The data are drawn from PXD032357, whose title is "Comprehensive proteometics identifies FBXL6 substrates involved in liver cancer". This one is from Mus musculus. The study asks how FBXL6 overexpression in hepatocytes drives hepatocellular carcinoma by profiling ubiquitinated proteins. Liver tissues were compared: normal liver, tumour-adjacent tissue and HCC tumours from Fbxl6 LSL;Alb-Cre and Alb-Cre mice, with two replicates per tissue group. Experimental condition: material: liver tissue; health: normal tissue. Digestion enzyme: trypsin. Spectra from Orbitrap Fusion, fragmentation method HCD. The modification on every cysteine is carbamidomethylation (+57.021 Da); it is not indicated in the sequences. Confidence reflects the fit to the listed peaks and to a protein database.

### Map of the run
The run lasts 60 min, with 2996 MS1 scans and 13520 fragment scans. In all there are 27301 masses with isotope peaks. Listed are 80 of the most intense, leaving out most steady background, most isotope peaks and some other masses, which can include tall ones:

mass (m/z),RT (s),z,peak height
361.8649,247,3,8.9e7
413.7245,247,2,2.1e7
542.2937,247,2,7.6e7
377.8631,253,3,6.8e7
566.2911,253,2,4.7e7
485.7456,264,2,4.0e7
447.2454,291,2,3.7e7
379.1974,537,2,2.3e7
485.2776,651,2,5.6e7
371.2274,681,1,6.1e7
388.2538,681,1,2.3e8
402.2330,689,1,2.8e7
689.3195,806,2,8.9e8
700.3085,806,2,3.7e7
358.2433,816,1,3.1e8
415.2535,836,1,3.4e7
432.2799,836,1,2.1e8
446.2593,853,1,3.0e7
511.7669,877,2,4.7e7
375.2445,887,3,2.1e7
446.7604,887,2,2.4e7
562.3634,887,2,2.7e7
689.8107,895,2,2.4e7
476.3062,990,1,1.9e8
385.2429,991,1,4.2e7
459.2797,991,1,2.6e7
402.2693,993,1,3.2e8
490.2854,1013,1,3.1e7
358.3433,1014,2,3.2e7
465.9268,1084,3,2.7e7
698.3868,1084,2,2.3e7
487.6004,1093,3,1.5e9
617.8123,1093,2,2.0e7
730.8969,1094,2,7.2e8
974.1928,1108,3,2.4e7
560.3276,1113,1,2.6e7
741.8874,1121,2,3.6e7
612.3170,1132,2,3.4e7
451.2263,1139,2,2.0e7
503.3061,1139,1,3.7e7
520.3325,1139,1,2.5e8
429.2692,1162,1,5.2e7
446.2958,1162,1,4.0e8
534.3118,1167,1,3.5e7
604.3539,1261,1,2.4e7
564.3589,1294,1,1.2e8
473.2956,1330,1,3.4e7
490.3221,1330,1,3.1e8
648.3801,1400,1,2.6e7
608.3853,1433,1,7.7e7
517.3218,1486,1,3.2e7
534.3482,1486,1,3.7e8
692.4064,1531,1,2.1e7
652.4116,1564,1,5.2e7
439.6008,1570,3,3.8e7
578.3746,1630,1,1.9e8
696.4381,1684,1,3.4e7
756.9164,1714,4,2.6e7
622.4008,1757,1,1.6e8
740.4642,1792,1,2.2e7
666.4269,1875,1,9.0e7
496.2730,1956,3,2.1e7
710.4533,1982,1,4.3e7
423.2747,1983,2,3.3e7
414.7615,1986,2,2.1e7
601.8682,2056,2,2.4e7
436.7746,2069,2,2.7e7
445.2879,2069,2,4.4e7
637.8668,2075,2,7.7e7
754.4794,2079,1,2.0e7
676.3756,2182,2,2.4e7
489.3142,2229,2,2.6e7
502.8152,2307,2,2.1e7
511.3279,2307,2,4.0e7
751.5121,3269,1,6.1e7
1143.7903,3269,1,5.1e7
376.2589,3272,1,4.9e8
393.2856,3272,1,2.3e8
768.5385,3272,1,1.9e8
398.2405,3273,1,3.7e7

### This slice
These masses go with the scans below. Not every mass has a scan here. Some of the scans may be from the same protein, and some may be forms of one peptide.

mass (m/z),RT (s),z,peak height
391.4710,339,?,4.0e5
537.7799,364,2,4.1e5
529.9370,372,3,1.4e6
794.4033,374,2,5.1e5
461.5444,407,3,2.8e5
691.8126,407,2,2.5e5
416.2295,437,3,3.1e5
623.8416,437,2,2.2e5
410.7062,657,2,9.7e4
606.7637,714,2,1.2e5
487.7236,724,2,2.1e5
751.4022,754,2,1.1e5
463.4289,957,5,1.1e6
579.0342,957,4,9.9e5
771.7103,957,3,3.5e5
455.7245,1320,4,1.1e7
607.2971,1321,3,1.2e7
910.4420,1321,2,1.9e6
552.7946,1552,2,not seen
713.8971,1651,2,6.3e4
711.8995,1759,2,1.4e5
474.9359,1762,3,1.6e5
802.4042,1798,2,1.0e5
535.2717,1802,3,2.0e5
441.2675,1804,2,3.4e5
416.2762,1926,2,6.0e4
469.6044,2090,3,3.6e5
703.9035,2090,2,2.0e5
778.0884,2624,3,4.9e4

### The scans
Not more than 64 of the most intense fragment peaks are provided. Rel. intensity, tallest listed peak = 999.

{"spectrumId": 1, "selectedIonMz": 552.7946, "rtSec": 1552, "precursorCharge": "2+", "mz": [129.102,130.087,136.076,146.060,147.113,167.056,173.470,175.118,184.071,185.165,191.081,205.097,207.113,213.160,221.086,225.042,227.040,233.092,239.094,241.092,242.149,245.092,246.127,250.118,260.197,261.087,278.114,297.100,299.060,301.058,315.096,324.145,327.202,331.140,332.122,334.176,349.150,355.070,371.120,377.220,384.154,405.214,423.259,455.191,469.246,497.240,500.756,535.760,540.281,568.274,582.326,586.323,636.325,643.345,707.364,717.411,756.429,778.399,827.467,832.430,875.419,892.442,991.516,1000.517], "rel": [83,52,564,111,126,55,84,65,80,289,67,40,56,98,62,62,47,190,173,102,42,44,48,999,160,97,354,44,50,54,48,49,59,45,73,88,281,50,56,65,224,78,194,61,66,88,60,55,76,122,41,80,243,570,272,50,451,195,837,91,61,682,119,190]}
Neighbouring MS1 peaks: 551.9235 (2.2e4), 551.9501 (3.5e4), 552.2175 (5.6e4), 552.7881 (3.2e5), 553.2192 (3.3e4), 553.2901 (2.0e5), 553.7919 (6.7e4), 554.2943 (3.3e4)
Top hit: NYAIGYYLK - 90%
Protein: Glutaminase liver isoform, mitochondrial (Gls2, Q571F8)
Marked peaks:
y1-18: 129.102
y1-17: 130.087
Y immonium: 136.076
y1: 147.113
AIG internal: 242.149
a2: 250.118
y2: 260.197
b2-17: 261.087
b2: 278.114
b3-18: 331.140
b3-17: 332.122
IGY internal: 334.176
b3: 349.150
GYY internal: 384.154
YAIG internal: 405.214
y3: 423.259
IGYY internal: 497.240
y4: 586.323
y5: 643.345
y6: 756.429
y7: 827.467

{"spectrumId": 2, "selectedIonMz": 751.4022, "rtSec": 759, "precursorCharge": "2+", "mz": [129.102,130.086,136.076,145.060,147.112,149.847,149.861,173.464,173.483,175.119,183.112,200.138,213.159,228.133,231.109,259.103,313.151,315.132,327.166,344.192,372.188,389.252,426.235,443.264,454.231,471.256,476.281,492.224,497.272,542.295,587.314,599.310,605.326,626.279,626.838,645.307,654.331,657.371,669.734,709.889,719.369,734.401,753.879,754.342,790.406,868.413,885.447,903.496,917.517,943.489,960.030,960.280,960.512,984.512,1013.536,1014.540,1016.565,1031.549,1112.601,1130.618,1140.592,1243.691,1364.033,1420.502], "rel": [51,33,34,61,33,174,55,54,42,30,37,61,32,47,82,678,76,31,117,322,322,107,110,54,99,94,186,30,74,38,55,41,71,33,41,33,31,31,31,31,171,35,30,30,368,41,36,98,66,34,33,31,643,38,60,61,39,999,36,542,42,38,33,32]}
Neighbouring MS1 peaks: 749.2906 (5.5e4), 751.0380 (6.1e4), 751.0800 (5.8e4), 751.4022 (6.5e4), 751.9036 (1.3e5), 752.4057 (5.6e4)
Top hit: SGNIVAGIANESK(gg)K - 99%
Protein: GMP synthase [glutamine-hydrolyzing] (Gmps, Q3THK7)
Marked peaks:
y1-18: 129.102
y1-17: 130.086
b2: 145.060
y1: 147.112
NI-28 internal: 200.138
IV internal: 213.159
NI internal: 228.133
a3: 231.109
b3: 259.103
ANE internal: 315.132
a4: 344.192
b4: 372.188
y2: 389.252
a5: 443.264
b5-17: 454.231
b5: 471.256
y3: 476.281
b6: 542.295
y4-18: 587.314
b7: 599.310
y4: 605.326
y5: 719.369
y6: 790.406
y7: 903.496
y8-17: 943.489
y8: 960.512
y9-18: 1013.536
y9-18 M+1: 1014.540
y9: 1031.549
y10-18: 1112.601
y10: 1130.618
y11: 1243.691

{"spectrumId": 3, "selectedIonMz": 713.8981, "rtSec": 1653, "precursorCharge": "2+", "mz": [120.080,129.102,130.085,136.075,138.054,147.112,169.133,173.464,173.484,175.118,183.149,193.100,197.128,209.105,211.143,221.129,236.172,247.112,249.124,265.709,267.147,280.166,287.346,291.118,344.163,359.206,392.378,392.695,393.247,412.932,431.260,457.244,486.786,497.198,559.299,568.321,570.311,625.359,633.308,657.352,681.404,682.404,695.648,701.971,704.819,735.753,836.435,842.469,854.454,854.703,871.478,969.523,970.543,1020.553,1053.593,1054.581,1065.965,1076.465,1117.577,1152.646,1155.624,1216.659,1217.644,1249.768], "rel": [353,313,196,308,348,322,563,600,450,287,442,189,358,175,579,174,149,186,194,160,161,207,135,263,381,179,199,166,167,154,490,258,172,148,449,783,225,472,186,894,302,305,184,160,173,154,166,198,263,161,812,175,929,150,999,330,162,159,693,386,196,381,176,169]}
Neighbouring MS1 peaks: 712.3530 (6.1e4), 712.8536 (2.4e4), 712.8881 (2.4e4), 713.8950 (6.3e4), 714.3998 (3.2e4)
Top hit: LPVM(ox)VW(kyn)IHGGGLK - 90%
Protein: Carboxylesterase 1F (Ces1f, Q91WU0)
Marked peaks:
y1-18: 129.102
y1-17: 130.085
y1: 147.112
a2: 183.149
b2: 211.143
PVM(ox) internal: 344.163
b4-64: 393.247
y5: 431.260
b4: 457.244
y10(2+): 559.299
y6: 568.321
y12-64(2+): 625.359
PVM(ox)VW(kyn) internal: 633.308
y12(2+): 657.352
y7: 681.404
y8-17: 854.454
y8: 871.478
y9: 970.543
y10: 1117.577
y11-64: 1152.646
y11: 1216.659

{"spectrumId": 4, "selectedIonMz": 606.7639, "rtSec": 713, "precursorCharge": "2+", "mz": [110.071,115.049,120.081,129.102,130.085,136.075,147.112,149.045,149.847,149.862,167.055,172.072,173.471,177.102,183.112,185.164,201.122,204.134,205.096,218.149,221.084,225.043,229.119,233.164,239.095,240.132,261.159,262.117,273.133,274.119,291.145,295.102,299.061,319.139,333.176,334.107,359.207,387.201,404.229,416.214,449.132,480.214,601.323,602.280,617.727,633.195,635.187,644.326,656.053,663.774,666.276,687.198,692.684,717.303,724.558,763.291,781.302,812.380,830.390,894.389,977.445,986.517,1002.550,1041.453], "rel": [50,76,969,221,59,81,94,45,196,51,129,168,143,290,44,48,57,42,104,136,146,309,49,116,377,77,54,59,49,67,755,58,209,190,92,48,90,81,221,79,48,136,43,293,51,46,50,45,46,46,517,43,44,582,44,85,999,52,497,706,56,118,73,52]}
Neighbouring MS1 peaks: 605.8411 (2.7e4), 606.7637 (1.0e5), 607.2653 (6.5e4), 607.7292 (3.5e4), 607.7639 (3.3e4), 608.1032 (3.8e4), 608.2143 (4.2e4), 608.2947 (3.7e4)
Top hit: GGGFLDGEM(ox)DAK - 99%
Protein: CREB-regulated transcription coactivator 2 (Crtc2, Q3U182)
Marked peaks:
b2: 115.049
F immonium: 120.081
y1-18: 129.102
y1-17: 130.085
y1: 147.112
b3: 172.072
GF-28 internal: 177.102
y2-17: 201.122
GF internal: 205.096
y2: 218.149
LD internal: 229.119
FL-28 internal: 233.164
FL internal: 261.159
GGF internal: 262.117
a4: 291.145
b4: 319.139
y3: 333.176
GEM(ox) internal: 334.107
y4-64: 416.214
DGEM(ox) internal: 449.132
y4: 480.214
y6-64: 602.280
y6: 666.276
y7-64: 717.303
y7-18: 763.291
y7: 781.302
y8-64: 830.390
y8: 894.389
y9: 1041.453

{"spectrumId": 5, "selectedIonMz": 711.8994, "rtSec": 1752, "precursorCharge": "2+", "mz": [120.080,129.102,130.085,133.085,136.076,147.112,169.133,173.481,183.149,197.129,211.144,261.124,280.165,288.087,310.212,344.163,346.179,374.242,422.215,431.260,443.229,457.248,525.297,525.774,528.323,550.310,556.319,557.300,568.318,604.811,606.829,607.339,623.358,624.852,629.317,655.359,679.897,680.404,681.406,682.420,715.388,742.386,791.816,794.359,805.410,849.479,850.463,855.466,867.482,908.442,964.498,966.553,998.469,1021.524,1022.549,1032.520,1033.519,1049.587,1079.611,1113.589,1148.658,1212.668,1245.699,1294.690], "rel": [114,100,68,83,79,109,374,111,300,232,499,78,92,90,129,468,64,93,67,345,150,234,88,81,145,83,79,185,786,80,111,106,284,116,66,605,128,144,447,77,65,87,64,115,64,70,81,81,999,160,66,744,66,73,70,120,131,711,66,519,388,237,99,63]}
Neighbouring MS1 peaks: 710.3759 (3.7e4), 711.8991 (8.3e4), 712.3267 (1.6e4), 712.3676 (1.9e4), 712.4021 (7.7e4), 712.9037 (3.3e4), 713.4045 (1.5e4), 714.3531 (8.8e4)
Against scan 3, this peptide measures about 4.00 Da lighter. The peaks in common include scan 3's b2, b4, y1, y5, y6 and y7. Moved by the same mass, divided by the ion's charge: scan 3's y8 to 867.482, y9 to 966.553, y10 to 1113.589, y10(2+) to 557.300, y11 to 1212.668.
Top hit: LPVM(ox)VWIHGGGLK - 99%
Protein: Carboxylesterase 1F (Ces1f, Q91WU0)
Marked peaks:
y1-18: 129.102
y1-17: 130.085
y1: 147.112
PV-28 internal: 169.133
a2: 183.149
PV internal: 197.129
b2: 211.144
b3: 310.212
PVM(ox) internal: 344.163
VM(ox)V internal: 346.179
y4: 374.242
y5: 431.260
PVM(ox)V internal: 443.229
b4: 457.248
y10-64(2+): 525.297
a5: 528.323
b5: 556.319
y10(2+): 557.300
y6: 568.318
y11(2+): 606.829
y12-64(2+): 623.358
y12(2+): 655.359
precursor-64(2+): 679.897
precursor-64(2+) M+1: 680.404
y7: 681.406
b6: 742.386
y8-17: 850.463
b7: 855.466
y8: 867.482
y9: 966.553
y10-64: 1049.587
y10: 1113.589
y11-64: 1148.658
y11: 1212.668

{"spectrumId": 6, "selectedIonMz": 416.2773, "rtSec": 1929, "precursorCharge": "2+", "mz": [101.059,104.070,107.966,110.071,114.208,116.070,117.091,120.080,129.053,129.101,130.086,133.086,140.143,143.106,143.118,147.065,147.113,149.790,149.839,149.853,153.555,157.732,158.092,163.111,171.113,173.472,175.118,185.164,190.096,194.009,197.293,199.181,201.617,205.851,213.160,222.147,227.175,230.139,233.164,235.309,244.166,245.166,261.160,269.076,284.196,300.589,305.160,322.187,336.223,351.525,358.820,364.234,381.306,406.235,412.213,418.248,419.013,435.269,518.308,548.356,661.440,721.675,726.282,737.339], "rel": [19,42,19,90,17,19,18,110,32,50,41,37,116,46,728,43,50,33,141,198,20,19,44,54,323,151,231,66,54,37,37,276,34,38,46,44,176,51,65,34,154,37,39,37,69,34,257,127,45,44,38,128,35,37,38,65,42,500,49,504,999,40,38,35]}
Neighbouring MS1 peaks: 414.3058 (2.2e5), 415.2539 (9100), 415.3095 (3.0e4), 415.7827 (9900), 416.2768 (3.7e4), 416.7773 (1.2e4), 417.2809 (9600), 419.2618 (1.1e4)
Top hit: AVLIIFR - 50%; or AVLLLFR - 50%
I/L variants: identical fragment masses.
Protein: Ral GTPase-activating protein subunit alpha-2 (Ralgapa2, A3KGS3) (or a close relative)
Marked peaks for the first candidate:
F immonium: 120.080
a2: 143.118
y1-17: 158.092
b2: 171.113
y1: 175.118
VL-28 internal: 185.164
LI-28 internal: 199.181
VL internal: 213.160
LI internal: 227.175
IF-28 internal: 233.164
IF internal: 261.160
b3: 284.196
y2-17: 305.160
y2: 322.187
y3-17: 418.248
y3: 435.269
y4: 548.356
y5: 661.440

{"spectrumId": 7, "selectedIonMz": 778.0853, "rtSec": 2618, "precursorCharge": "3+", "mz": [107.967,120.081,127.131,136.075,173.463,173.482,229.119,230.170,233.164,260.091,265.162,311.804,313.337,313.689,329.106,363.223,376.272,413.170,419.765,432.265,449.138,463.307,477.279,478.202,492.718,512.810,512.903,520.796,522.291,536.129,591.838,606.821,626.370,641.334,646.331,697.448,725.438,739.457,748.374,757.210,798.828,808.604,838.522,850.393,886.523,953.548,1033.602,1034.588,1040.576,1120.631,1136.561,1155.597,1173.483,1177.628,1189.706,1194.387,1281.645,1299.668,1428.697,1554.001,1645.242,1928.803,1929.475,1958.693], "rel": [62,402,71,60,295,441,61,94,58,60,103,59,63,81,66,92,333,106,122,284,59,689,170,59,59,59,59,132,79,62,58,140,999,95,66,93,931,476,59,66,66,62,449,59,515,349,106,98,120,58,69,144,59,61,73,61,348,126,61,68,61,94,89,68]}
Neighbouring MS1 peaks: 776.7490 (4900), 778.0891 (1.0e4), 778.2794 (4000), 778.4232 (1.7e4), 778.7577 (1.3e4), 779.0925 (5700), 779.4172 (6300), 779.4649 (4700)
Top hit: unknown

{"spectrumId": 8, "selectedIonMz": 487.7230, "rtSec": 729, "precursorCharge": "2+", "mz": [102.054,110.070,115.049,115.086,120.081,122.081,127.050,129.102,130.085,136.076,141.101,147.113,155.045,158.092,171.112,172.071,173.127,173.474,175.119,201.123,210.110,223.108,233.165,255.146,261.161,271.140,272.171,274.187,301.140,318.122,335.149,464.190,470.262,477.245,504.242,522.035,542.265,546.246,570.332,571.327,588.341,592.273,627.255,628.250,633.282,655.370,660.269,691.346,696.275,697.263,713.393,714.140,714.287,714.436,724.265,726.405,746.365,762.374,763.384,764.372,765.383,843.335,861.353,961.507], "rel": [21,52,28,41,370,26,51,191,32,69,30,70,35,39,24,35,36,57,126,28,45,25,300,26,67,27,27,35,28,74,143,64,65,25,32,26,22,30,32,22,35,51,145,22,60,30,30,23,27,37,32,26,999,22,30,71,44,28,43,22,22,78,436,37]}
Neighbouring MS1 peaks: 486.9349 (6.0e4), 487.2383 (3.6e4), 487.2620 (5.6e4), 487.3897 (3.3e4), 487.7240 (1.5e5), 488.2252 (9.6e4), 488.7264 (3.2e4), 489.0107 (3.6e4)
Top hit: IFSYECR - 99%
Protein: L-gulonolactone oxidase (Gulo, P58710)
Marked peaks:
E immonium: 102.054
F immonium: 120.081
Y immonium: 136.076
y1-17: 158.092
y1: 175.119
a2: 233.165
b2: 261.161
y2-17: 318.122
y2: 335.149
y3: 464.190
y4: 627.255
y5-18: 696.275
y5-17: 697.263
y5: 714.287
y6: 861.353

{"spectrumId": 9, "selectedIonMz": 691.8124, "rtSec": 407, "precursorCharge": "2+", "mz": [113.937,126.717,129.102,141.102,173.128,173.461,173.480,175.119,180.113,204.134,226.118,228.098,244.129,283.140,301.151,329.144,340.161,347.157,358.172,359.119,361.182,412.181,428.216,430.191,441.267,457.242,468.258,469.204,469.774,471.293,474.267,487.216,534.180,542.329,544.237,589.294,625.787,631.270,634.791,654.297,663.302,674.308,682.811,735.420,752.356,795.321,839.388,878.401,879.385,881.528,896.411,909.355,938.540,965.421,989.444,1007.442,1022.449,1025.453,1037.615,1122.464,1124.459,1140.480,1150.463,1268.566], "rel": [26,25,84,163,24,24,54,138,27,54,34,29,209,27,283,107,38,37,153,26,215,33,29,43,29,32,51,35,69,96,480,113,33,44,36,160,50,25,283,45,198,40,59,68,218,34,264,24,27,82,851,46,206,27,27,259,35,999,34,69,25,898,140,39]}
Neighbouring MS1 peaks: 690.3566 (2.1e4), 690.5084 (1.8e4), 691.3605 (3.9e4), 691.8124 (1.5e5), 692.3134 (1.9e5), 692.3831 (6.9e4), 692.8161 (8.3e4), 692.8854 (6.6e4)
Top hit: K(gg)DEGSYDLGER - 99%
Protein: Syndecan-2 (Sdc2, P43407)
Marked peaks:
y1: 175.119
b2-18: 340.161
b2: 358.172
y3: 361.182
y4-17: 457.242
b3-18: 469.204
y4: 474.267
b3: 487.216
b4: 544.237
y5: 589.294
b5: 631.270
precursor-18(2+): 682.811
y6: 752.356
y7: 839.388
y8-18: 878.401
y8-17: 879.385
y8: 896.411
b7: 909.355
y9-18: 1007.442
b8: 1022.449
y9: 1025.453
y10-18: 1122.464
y10: 1140.480

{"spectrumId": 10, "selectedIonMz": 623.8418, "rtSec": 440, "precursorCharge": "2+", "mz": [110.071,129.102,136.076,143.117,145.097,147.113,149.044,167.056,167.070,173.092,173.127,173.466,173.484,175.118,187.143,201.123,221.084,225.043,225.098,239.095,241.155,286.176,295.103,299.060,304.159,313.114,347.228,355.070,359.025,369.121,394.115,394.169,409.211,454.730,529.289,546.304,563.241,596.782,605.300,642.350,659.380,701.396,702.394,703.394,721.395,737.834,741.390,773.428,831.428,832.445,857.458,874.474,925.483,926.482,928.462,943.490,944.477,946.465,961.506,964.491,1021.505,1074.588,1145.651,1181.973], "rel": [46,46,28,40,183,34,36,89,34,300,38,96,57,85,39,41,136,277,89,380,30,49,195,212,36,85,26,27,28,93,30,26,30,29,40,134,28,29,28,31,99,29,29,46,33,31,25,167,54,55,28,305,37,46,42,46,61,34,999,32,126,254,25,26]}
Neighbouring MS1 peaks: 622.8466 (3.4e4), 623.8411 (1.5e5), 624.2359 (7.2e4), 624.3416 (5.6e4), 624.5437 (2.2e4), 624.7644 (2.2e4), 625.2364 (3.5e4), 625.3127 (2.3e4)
Top hit: TAISTNIK(gg)ER - 99%
Protein: 5-oxoprolinase (Oplah, Q8K010)
Marked peaks:
a2: 145.097
b2: 173.092
IS-28 internal: 173.127
y1: 175.118
IS internal: 201.123
b3: 286.176
y2: 304.159
y8-17(2+): 529.289
y3: 546.304
y4-17: 642.350
y4: 659.380
y5: 773.428
y6-17: 857.458
y6: 874.474
y7-18: 943.490
y7-17: 944.477
y7: 961.506
y8: 1074.588

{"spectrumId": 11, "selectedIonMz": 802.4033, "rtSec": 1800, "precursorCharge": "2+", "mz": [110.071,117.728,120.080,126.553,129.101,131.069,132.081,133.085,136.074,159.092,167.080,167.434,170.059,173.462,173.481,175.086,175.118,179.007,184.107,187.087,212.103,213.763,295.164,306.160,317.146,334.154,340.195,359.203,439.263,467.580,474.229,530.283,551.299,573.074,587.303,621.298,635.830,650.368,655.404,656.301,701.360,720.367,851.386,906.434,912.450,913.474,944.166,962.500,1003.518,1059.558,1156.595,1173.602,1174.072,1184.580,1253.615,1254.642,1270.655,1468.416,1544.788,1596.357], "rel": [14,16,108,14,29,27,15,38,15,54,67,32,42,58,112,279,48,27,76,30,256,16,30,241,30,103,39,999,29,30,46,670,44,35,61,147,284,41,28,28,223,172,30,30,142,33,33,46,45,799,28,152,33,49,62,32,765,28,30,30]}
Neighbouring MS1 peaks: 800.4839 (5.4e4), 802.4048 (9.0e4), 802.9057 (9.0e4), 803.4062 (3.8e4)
Top hit: FWPNPK(gg)VFDPSR - 99%
Protein: Cytochrome P450 4A14 (Cyp4a14, O35728)
Marked peaks:
F immonium: 120.080
W immonium: 159.092
y1: 175.118
PN-28 internal: 184.107
PN internal: 212.103
a2: 306.160
b2: 334.154
PK(gg) internal: 340.195
y3: 359.203
PK(gg)V internal: 439.263
y4: 474.229
y8(2+): 530.283
y9(2+): 587.303
y5: 621.298
y10(2+): 635.830
PK(gg)VFD internal: 701.360
y6: 720.367
y7: 962.500
y8: 1059.558
y9: 1173.602
y10-17: 1253.615
y10: 1270.655

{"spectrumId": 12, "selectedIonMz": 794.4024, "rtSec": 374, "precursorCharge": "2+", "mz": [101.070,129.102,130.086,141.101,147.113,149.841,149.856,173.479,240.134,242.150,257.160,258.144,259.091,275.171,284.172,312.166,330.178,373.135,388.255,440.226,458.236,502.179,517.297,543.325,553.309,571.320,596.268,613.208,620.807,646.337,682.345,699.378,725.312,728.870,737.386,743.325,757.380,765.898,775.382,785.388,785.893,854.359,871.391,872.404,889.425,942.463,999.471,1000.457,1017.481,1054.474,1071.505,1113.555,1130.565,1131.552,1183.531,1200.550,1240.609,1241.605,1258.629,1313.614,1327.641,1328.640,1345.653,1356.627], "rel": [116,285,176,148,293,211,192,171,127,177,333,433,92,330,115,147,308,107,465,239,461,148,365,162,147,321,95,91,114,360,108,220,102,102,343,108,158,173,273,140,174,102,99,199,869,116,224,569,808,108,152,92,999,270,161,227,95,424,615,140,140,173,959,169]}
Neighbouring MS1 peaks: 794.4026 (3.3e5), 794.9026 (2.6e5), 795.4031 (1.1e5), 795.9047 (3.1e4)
Top hit: K(gg)SQLQNEEELQK - 99%
Protein: Cytochrome P450 4A14 (Cyp4a14, O35728)
Marked peaks:
Q immonium: 101.070
y1-18: 129.102
y1-17: 130.086
y1: 147.113
QL internal: 242.150
y2-18: 257.160
y2-17: 258.144
EE internal: 259.091
y2: 275.171
b2-18: 312.166
b2: 330.178
NEE internal: 373.135
y3: 388.255
b3-18: 440.226
b3: 458.236
NEEE internal: 502.179
y4: 517.297
a4: 543.325
b4-18: 553.309
b4: 571.320
y10-18(2+): 620.807
y5: 646.337
b5-17: 682.345
b5: 699.378
y6: 775.382
precursor-17(2+): 785.893
y7-17: 872.404
y7: 889.425
b7: 942.463
y8-18: 999.471
y8-17: 1000.457
y8: 1017.481
b8-17: 1054.474
b8: 1071.505
y9: 1130.565
b9-17: 1183.531
b9: 1200.550
y10-18: 1240.609
y10-17: 1241.605
y10: 1258.629
y11-18: 1327.641
y11-17: 1328.640
y11: 1345.653

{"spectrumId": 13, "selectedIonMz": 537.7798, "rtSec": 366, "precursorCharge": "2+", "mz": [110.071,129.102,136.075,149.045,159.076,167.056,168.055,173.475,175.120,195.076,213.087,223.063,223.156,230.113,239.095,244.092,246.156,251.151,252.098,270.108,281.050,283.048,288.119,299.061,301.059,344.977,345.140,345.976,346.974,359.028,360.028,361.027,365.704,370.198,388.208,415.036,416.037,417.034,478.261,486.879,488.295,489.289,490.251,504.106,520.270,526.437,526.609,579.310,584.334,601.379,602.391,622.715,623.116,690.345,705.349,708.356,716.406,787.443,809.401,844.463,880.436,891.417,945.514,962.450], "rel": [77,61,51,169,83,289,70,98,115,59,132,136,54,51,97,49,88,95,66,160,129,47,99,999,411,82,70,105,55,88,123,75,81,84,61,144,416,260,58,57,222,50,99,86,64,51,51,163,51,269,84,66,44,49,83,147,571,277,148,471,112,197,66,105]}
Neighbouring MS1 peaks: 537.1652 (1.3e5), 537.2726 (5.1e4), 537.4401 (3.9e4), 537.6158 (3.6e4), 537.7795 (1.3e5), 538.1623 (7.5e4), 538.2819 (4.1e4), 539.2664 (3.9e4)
Top hit: (ac)-STGADLK(gg)AR - 99%
Protein: Probable small intestine urate exporter (Slc17a4, Q5NCM1)
Marked peaks:
y1: 175.120
b2-18: 213.087
TGA internal: 230.113
GAD internal: 244.092
y2: 246.156
b3-18: 270.108
b3: 288.119
TGAD internal: 345.140
y3: 488.295
y4: 601.379
y5: 716.406
y6: 787.443
y7: 844.463
y8: 945.514

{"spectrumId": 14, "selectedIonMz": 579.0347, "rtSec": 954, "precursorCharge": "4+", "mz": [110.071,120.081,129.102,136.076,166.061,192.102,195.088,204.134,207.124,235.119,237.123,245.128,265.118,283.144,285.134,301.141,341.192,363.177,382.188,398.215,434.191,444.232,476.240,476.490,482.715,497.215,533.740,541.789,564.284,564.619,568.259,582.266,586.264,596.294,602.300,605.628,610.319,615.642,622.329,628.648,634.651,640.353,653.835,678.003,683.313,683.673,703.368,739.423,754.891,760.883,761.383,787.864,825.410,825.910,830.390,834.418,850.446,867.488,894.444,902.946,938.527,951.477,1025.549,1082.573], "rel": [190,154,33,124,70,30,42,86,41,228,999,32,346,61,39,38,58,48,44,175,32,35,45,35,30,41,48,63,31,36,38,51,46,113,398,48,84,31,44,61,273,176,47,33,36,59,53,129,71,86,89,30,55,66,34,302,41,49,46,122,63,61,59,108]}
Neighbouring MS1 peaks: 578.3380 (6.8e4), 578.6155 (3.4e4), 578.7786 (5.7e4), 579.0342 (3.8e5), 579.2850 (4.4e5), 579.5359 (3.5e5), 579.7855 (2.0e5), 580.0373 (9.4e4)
Top hit: TYFPHFDVSHGSAQVK(gg)GHGK - 99%
Protein: Hemoglobin subunit alpha (Hba, P01942) (or a close relative)
Marked peaks:
H immonium: 110.071
F immonium: 120.081
y1-18: 129.102
Y immonium: 136.076
HG internal: 195.088
y2: 204.134
PH-28 internal: 207.124
PH internal: 235.119
a2: 237.123
FP internal: 245.128
b2: 265.118
HF internal: 285.134
y3: 341.192
FPH internal: 382.188
y4: 398.215
y17(4+): 476.240
y17(4+) M+1: 476.490
PHFD internal: 497.215
y10(2+): 541.789
y16(3+): 602.300
y11(2+): 610.319
y17(3+): 634.651
y5: 640.353
y12(2+): 653.835
PHFDVS internal: 683.313
y18(3+): 683.673
y13(2+): 703.368
y6: 739.423
y14(2+): 760.883
y14(2+) M+1: 761.383
y15-18(2+): 825.410
y15-17(2+): 825.910
y15(2+): 834.418
y7-17: 850.446
y7: 867.488
y16(2+): 902.946
y17(2+): 951.477
y9: 1025.549
y10: 1082.573

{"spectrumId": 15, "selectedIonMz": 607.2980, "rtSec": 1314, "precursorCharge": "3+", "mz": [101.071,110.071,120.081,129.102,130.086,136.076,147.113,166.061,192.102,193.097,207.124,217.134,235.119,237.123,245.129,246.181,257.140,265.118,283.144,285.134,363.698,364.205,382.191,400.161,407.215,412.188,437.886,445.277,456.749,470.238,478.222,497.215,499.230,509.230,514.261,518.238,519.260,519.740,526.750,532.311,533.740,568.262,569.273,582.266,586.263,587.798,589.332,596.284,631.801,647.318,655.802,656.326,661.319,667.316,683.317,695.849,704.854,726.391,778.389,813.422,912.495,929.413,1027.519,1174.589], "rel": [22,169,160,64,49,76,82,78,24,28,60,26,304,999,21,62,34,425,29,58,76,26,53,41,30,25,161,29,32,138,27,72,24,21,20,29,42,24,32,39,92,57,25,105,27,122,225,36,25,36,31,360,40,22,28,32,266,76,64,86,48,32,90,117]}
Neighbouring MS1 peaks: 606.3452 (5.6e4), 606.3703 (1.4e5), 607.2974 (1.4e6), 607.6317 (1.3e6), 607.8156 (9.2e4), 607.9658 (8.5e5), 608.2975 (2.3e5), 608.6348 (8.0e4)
Against scan 14, the neutral mass is about 493.24 Da lighter. Shared peaks include that scan's b2. Moved by the same mass, divided by the ion's charge: that scan's y5 to 147.113 (y1 here), y6 to 246.181 (y2 here), y9 to 532.311 (y5 here), y10 to 589.332 (y6 here), y11(2+) to 363.698 (y7(2+) here).
Top hit: TYFPHFDVSHGSAQVK - 99%
Protein: Hemoglobin subunit alpha (Hba, P01942) (or a close relative)
Marked peaks:
Q immonium: 101.071
H immonium: 110.071
F immonium: 120.081
y1-18: 129.102
y1-17: 130.086
Y immonium: 136.076
y1: 147.113
PH-28 internal: 207.124
FP-28 internal: 217.134
PH internal: 235.119
a2: 237.123
FP internal: 245.129
y2: 246.181
HF-28 internal: 257.140
b2: 265.118
HF internal: 285.134
y7(2+): 363.698
FPH internal: 382.191
HFD internal: 400.161
y8(2+): 407.215
b3: 412.188
y4: 445.277
y9(2+): 456.749
y13(3+): 470.238
PHFD internal: 497.215
HFDV internal: 499.230
y10(2+): 514.261
y14(3+): 519.260
y5: 532.311
y11(2+): 587.798
y6: 589.332
PHFDV internal: 596.284
y12-18(2+): 647.318
y12(2+): 656.326
PHFDVS internal: 683.317
y13-18(2+): 695.849
y13(2+): 704.854
y7: 726.391
y14(2+): 778.389
y8: 813.422
y9: 912.495
y10: 1027.519
y11: 1174.589

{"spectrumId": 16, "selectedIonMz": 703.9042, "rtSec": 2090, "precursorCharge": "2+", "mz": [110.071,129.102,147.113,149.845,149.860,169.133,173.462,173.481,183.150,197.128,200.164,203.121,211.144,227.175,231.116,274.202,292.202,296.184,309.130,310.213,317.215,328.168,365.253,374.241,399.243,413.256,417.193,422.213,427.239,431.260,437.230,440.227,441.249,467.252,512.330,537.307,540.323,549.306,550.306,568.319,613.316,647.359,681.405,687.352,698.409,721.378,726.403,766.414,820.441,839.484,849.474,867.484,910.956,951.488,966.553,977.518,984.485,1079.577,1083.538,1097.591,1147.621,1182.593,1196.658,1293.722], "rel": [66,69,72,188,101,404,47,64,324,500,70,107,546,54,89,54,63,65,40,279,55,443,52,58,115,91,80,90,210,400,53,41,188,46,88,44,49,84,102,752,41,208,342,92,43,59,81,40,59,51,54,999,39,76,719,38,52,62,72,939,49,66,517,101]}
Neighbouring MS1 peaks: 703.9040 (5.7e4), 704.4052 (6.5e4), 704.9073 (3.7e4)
Relative to scan 5, the neutral mass is about 15.99 Da lighter. The peaks in common include scan 5's b3, y1, y4, y5, y6, y7, y8 and y9. Moved by the same mass: scan 5's b4 to 441.249, b5 to 540.323, b6 to 726.403, b7 to 839.484, y10 to 1097.591.
Top hit: LPVMVWIHGGGLK - 99%
Protein: Carboxylesterase 1F (Ces1f, Q91WU0)
Marked peaks:
H immonium: 110.071
y1-18: 129.102
y1: 147.113
PV-28 internal: 169.133
a2: 183.150
PV internal: 197.128
VM-28 internal: 203.121
b2: 211.144
VM internal: 231.116
b3-18: 292.202
HGGG internal: 309.130
b3: 310.213
y3: 317.215
PVM internal: 328.168
y4: 374.241
a4: 413.256
MVW internal: 417.193
PVMV internal: 427.239
y5: 431.260
WIH internal: 437.230
b4: 441.249
a5: 512.330
b5: 540.323
y10(2+): 549.306
y6: 568.319
PVMVW internal: 613.316
y12(2+): 647.359
y7: 681.405
a6: 698.409
b6: 726.403
b7: 839.484
y8: 867.484
y9: 966.553
y10: 1097.591
b11: 1147.621
y11: 1196.658
y12: 1293.722

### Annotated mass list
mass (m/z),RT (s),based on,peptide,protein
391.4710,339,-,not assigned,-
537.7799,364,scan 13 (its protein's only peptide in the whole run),(ac)-STGADLK(gg)AR,Slc17a4 (rests on one peptide)
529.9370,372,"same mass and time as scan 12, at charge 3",K(gg)SQLQNEEELQK,Cyp4a14
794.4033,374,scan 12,K(gg)SQLQNEEELQK,Cyp4a14
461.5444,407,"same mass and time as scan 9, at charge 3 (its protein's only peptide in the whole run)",K(gg)DEGSYDLGER,Sdc2 (rests on one peptide)
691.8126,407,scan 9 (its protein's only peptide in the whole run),K(gg)DEGSYDLGER,Sdc2 (rests on one peptide)
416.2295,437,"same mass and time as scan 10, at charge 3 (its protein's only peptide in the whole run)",TAISTNIK(gg)ER,Oplah (rests on one peptide)
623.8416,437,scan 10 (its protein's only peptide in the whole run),TAISTNIK(gg)ER,Oplah (rests on one peptide)
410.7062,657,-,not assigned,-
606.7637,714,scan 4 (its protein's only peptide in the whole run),GGGFLDGEM(ox)DAK,Crtc2 (rests on one peptide)
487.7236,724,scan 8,IFSYECR,Gulo
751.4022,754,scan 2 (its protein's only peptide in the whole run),SGNIVAGIANESK(gg)K,Gmps (rests on one peptide)
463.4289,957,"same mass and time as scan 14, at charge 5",TYFPHFDVSHGSAQVK(gg)GHGK,Hba (or a close relative)
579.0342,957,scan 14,TYFPHFDVSHGSAQVK(gg)GHGK,Hba (or a close relative)
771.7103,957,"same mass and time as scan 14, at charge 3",TYFPHFDVSHGSAQVK(gg)GHGK,Hba (or a close relative)
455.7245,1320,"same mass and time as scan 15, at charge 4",TYFPHFDVSHGSAQVK,Hba (or a close relative)
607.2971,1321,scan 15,TYFPHFDVSHGSAQVK,Hba (or a close relative)
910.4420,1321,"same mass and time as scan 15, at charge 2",TYFPHFDVSHGSAQVK,Hba (or a close relative)
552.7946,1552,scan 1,NYAIGYYLK,Gls2
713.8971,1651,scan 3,LPVM(ox)VW(kyn)IHGGGLK,Ces1f
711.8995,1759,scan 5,LPVM(ox)VWIHGGGLK,Ces1f
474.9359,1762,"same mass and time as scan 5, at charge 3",LPVM(ox)VWIHGGGLK,Ces1f
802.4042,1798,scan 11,FWPNPK(gg)VFDPSR,Cyp4a14
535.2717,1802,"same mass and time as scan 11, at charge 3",FWPNPK(gg)VFDPSR,Cyp4a14
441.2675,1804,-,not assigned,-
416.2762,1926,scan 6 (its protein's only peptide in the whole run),AVLIIFR (I or L uncertain),Ralgapa2 (or a close relative) (rests on one peptide)
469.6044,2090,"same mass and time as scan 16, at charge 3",LPVMVWIHGGGLK,Ces1f
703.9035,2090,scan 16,LPVMVWIHGGGLK,Ces1f
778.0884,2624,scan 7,not assigned,-

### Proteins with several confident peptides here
- Scans 11 and 12: 2 peptides of Cytochrome P450 4A14 (Cyp4a14, O35728). These scans cover residues 268-279 and 421-432 of its 507 residues.
- Scans 14 and 15: 2 peptides of Hemoglobin subunit alpha (Hba, P01942). These scans cover residues 42-61 of its 142 residues.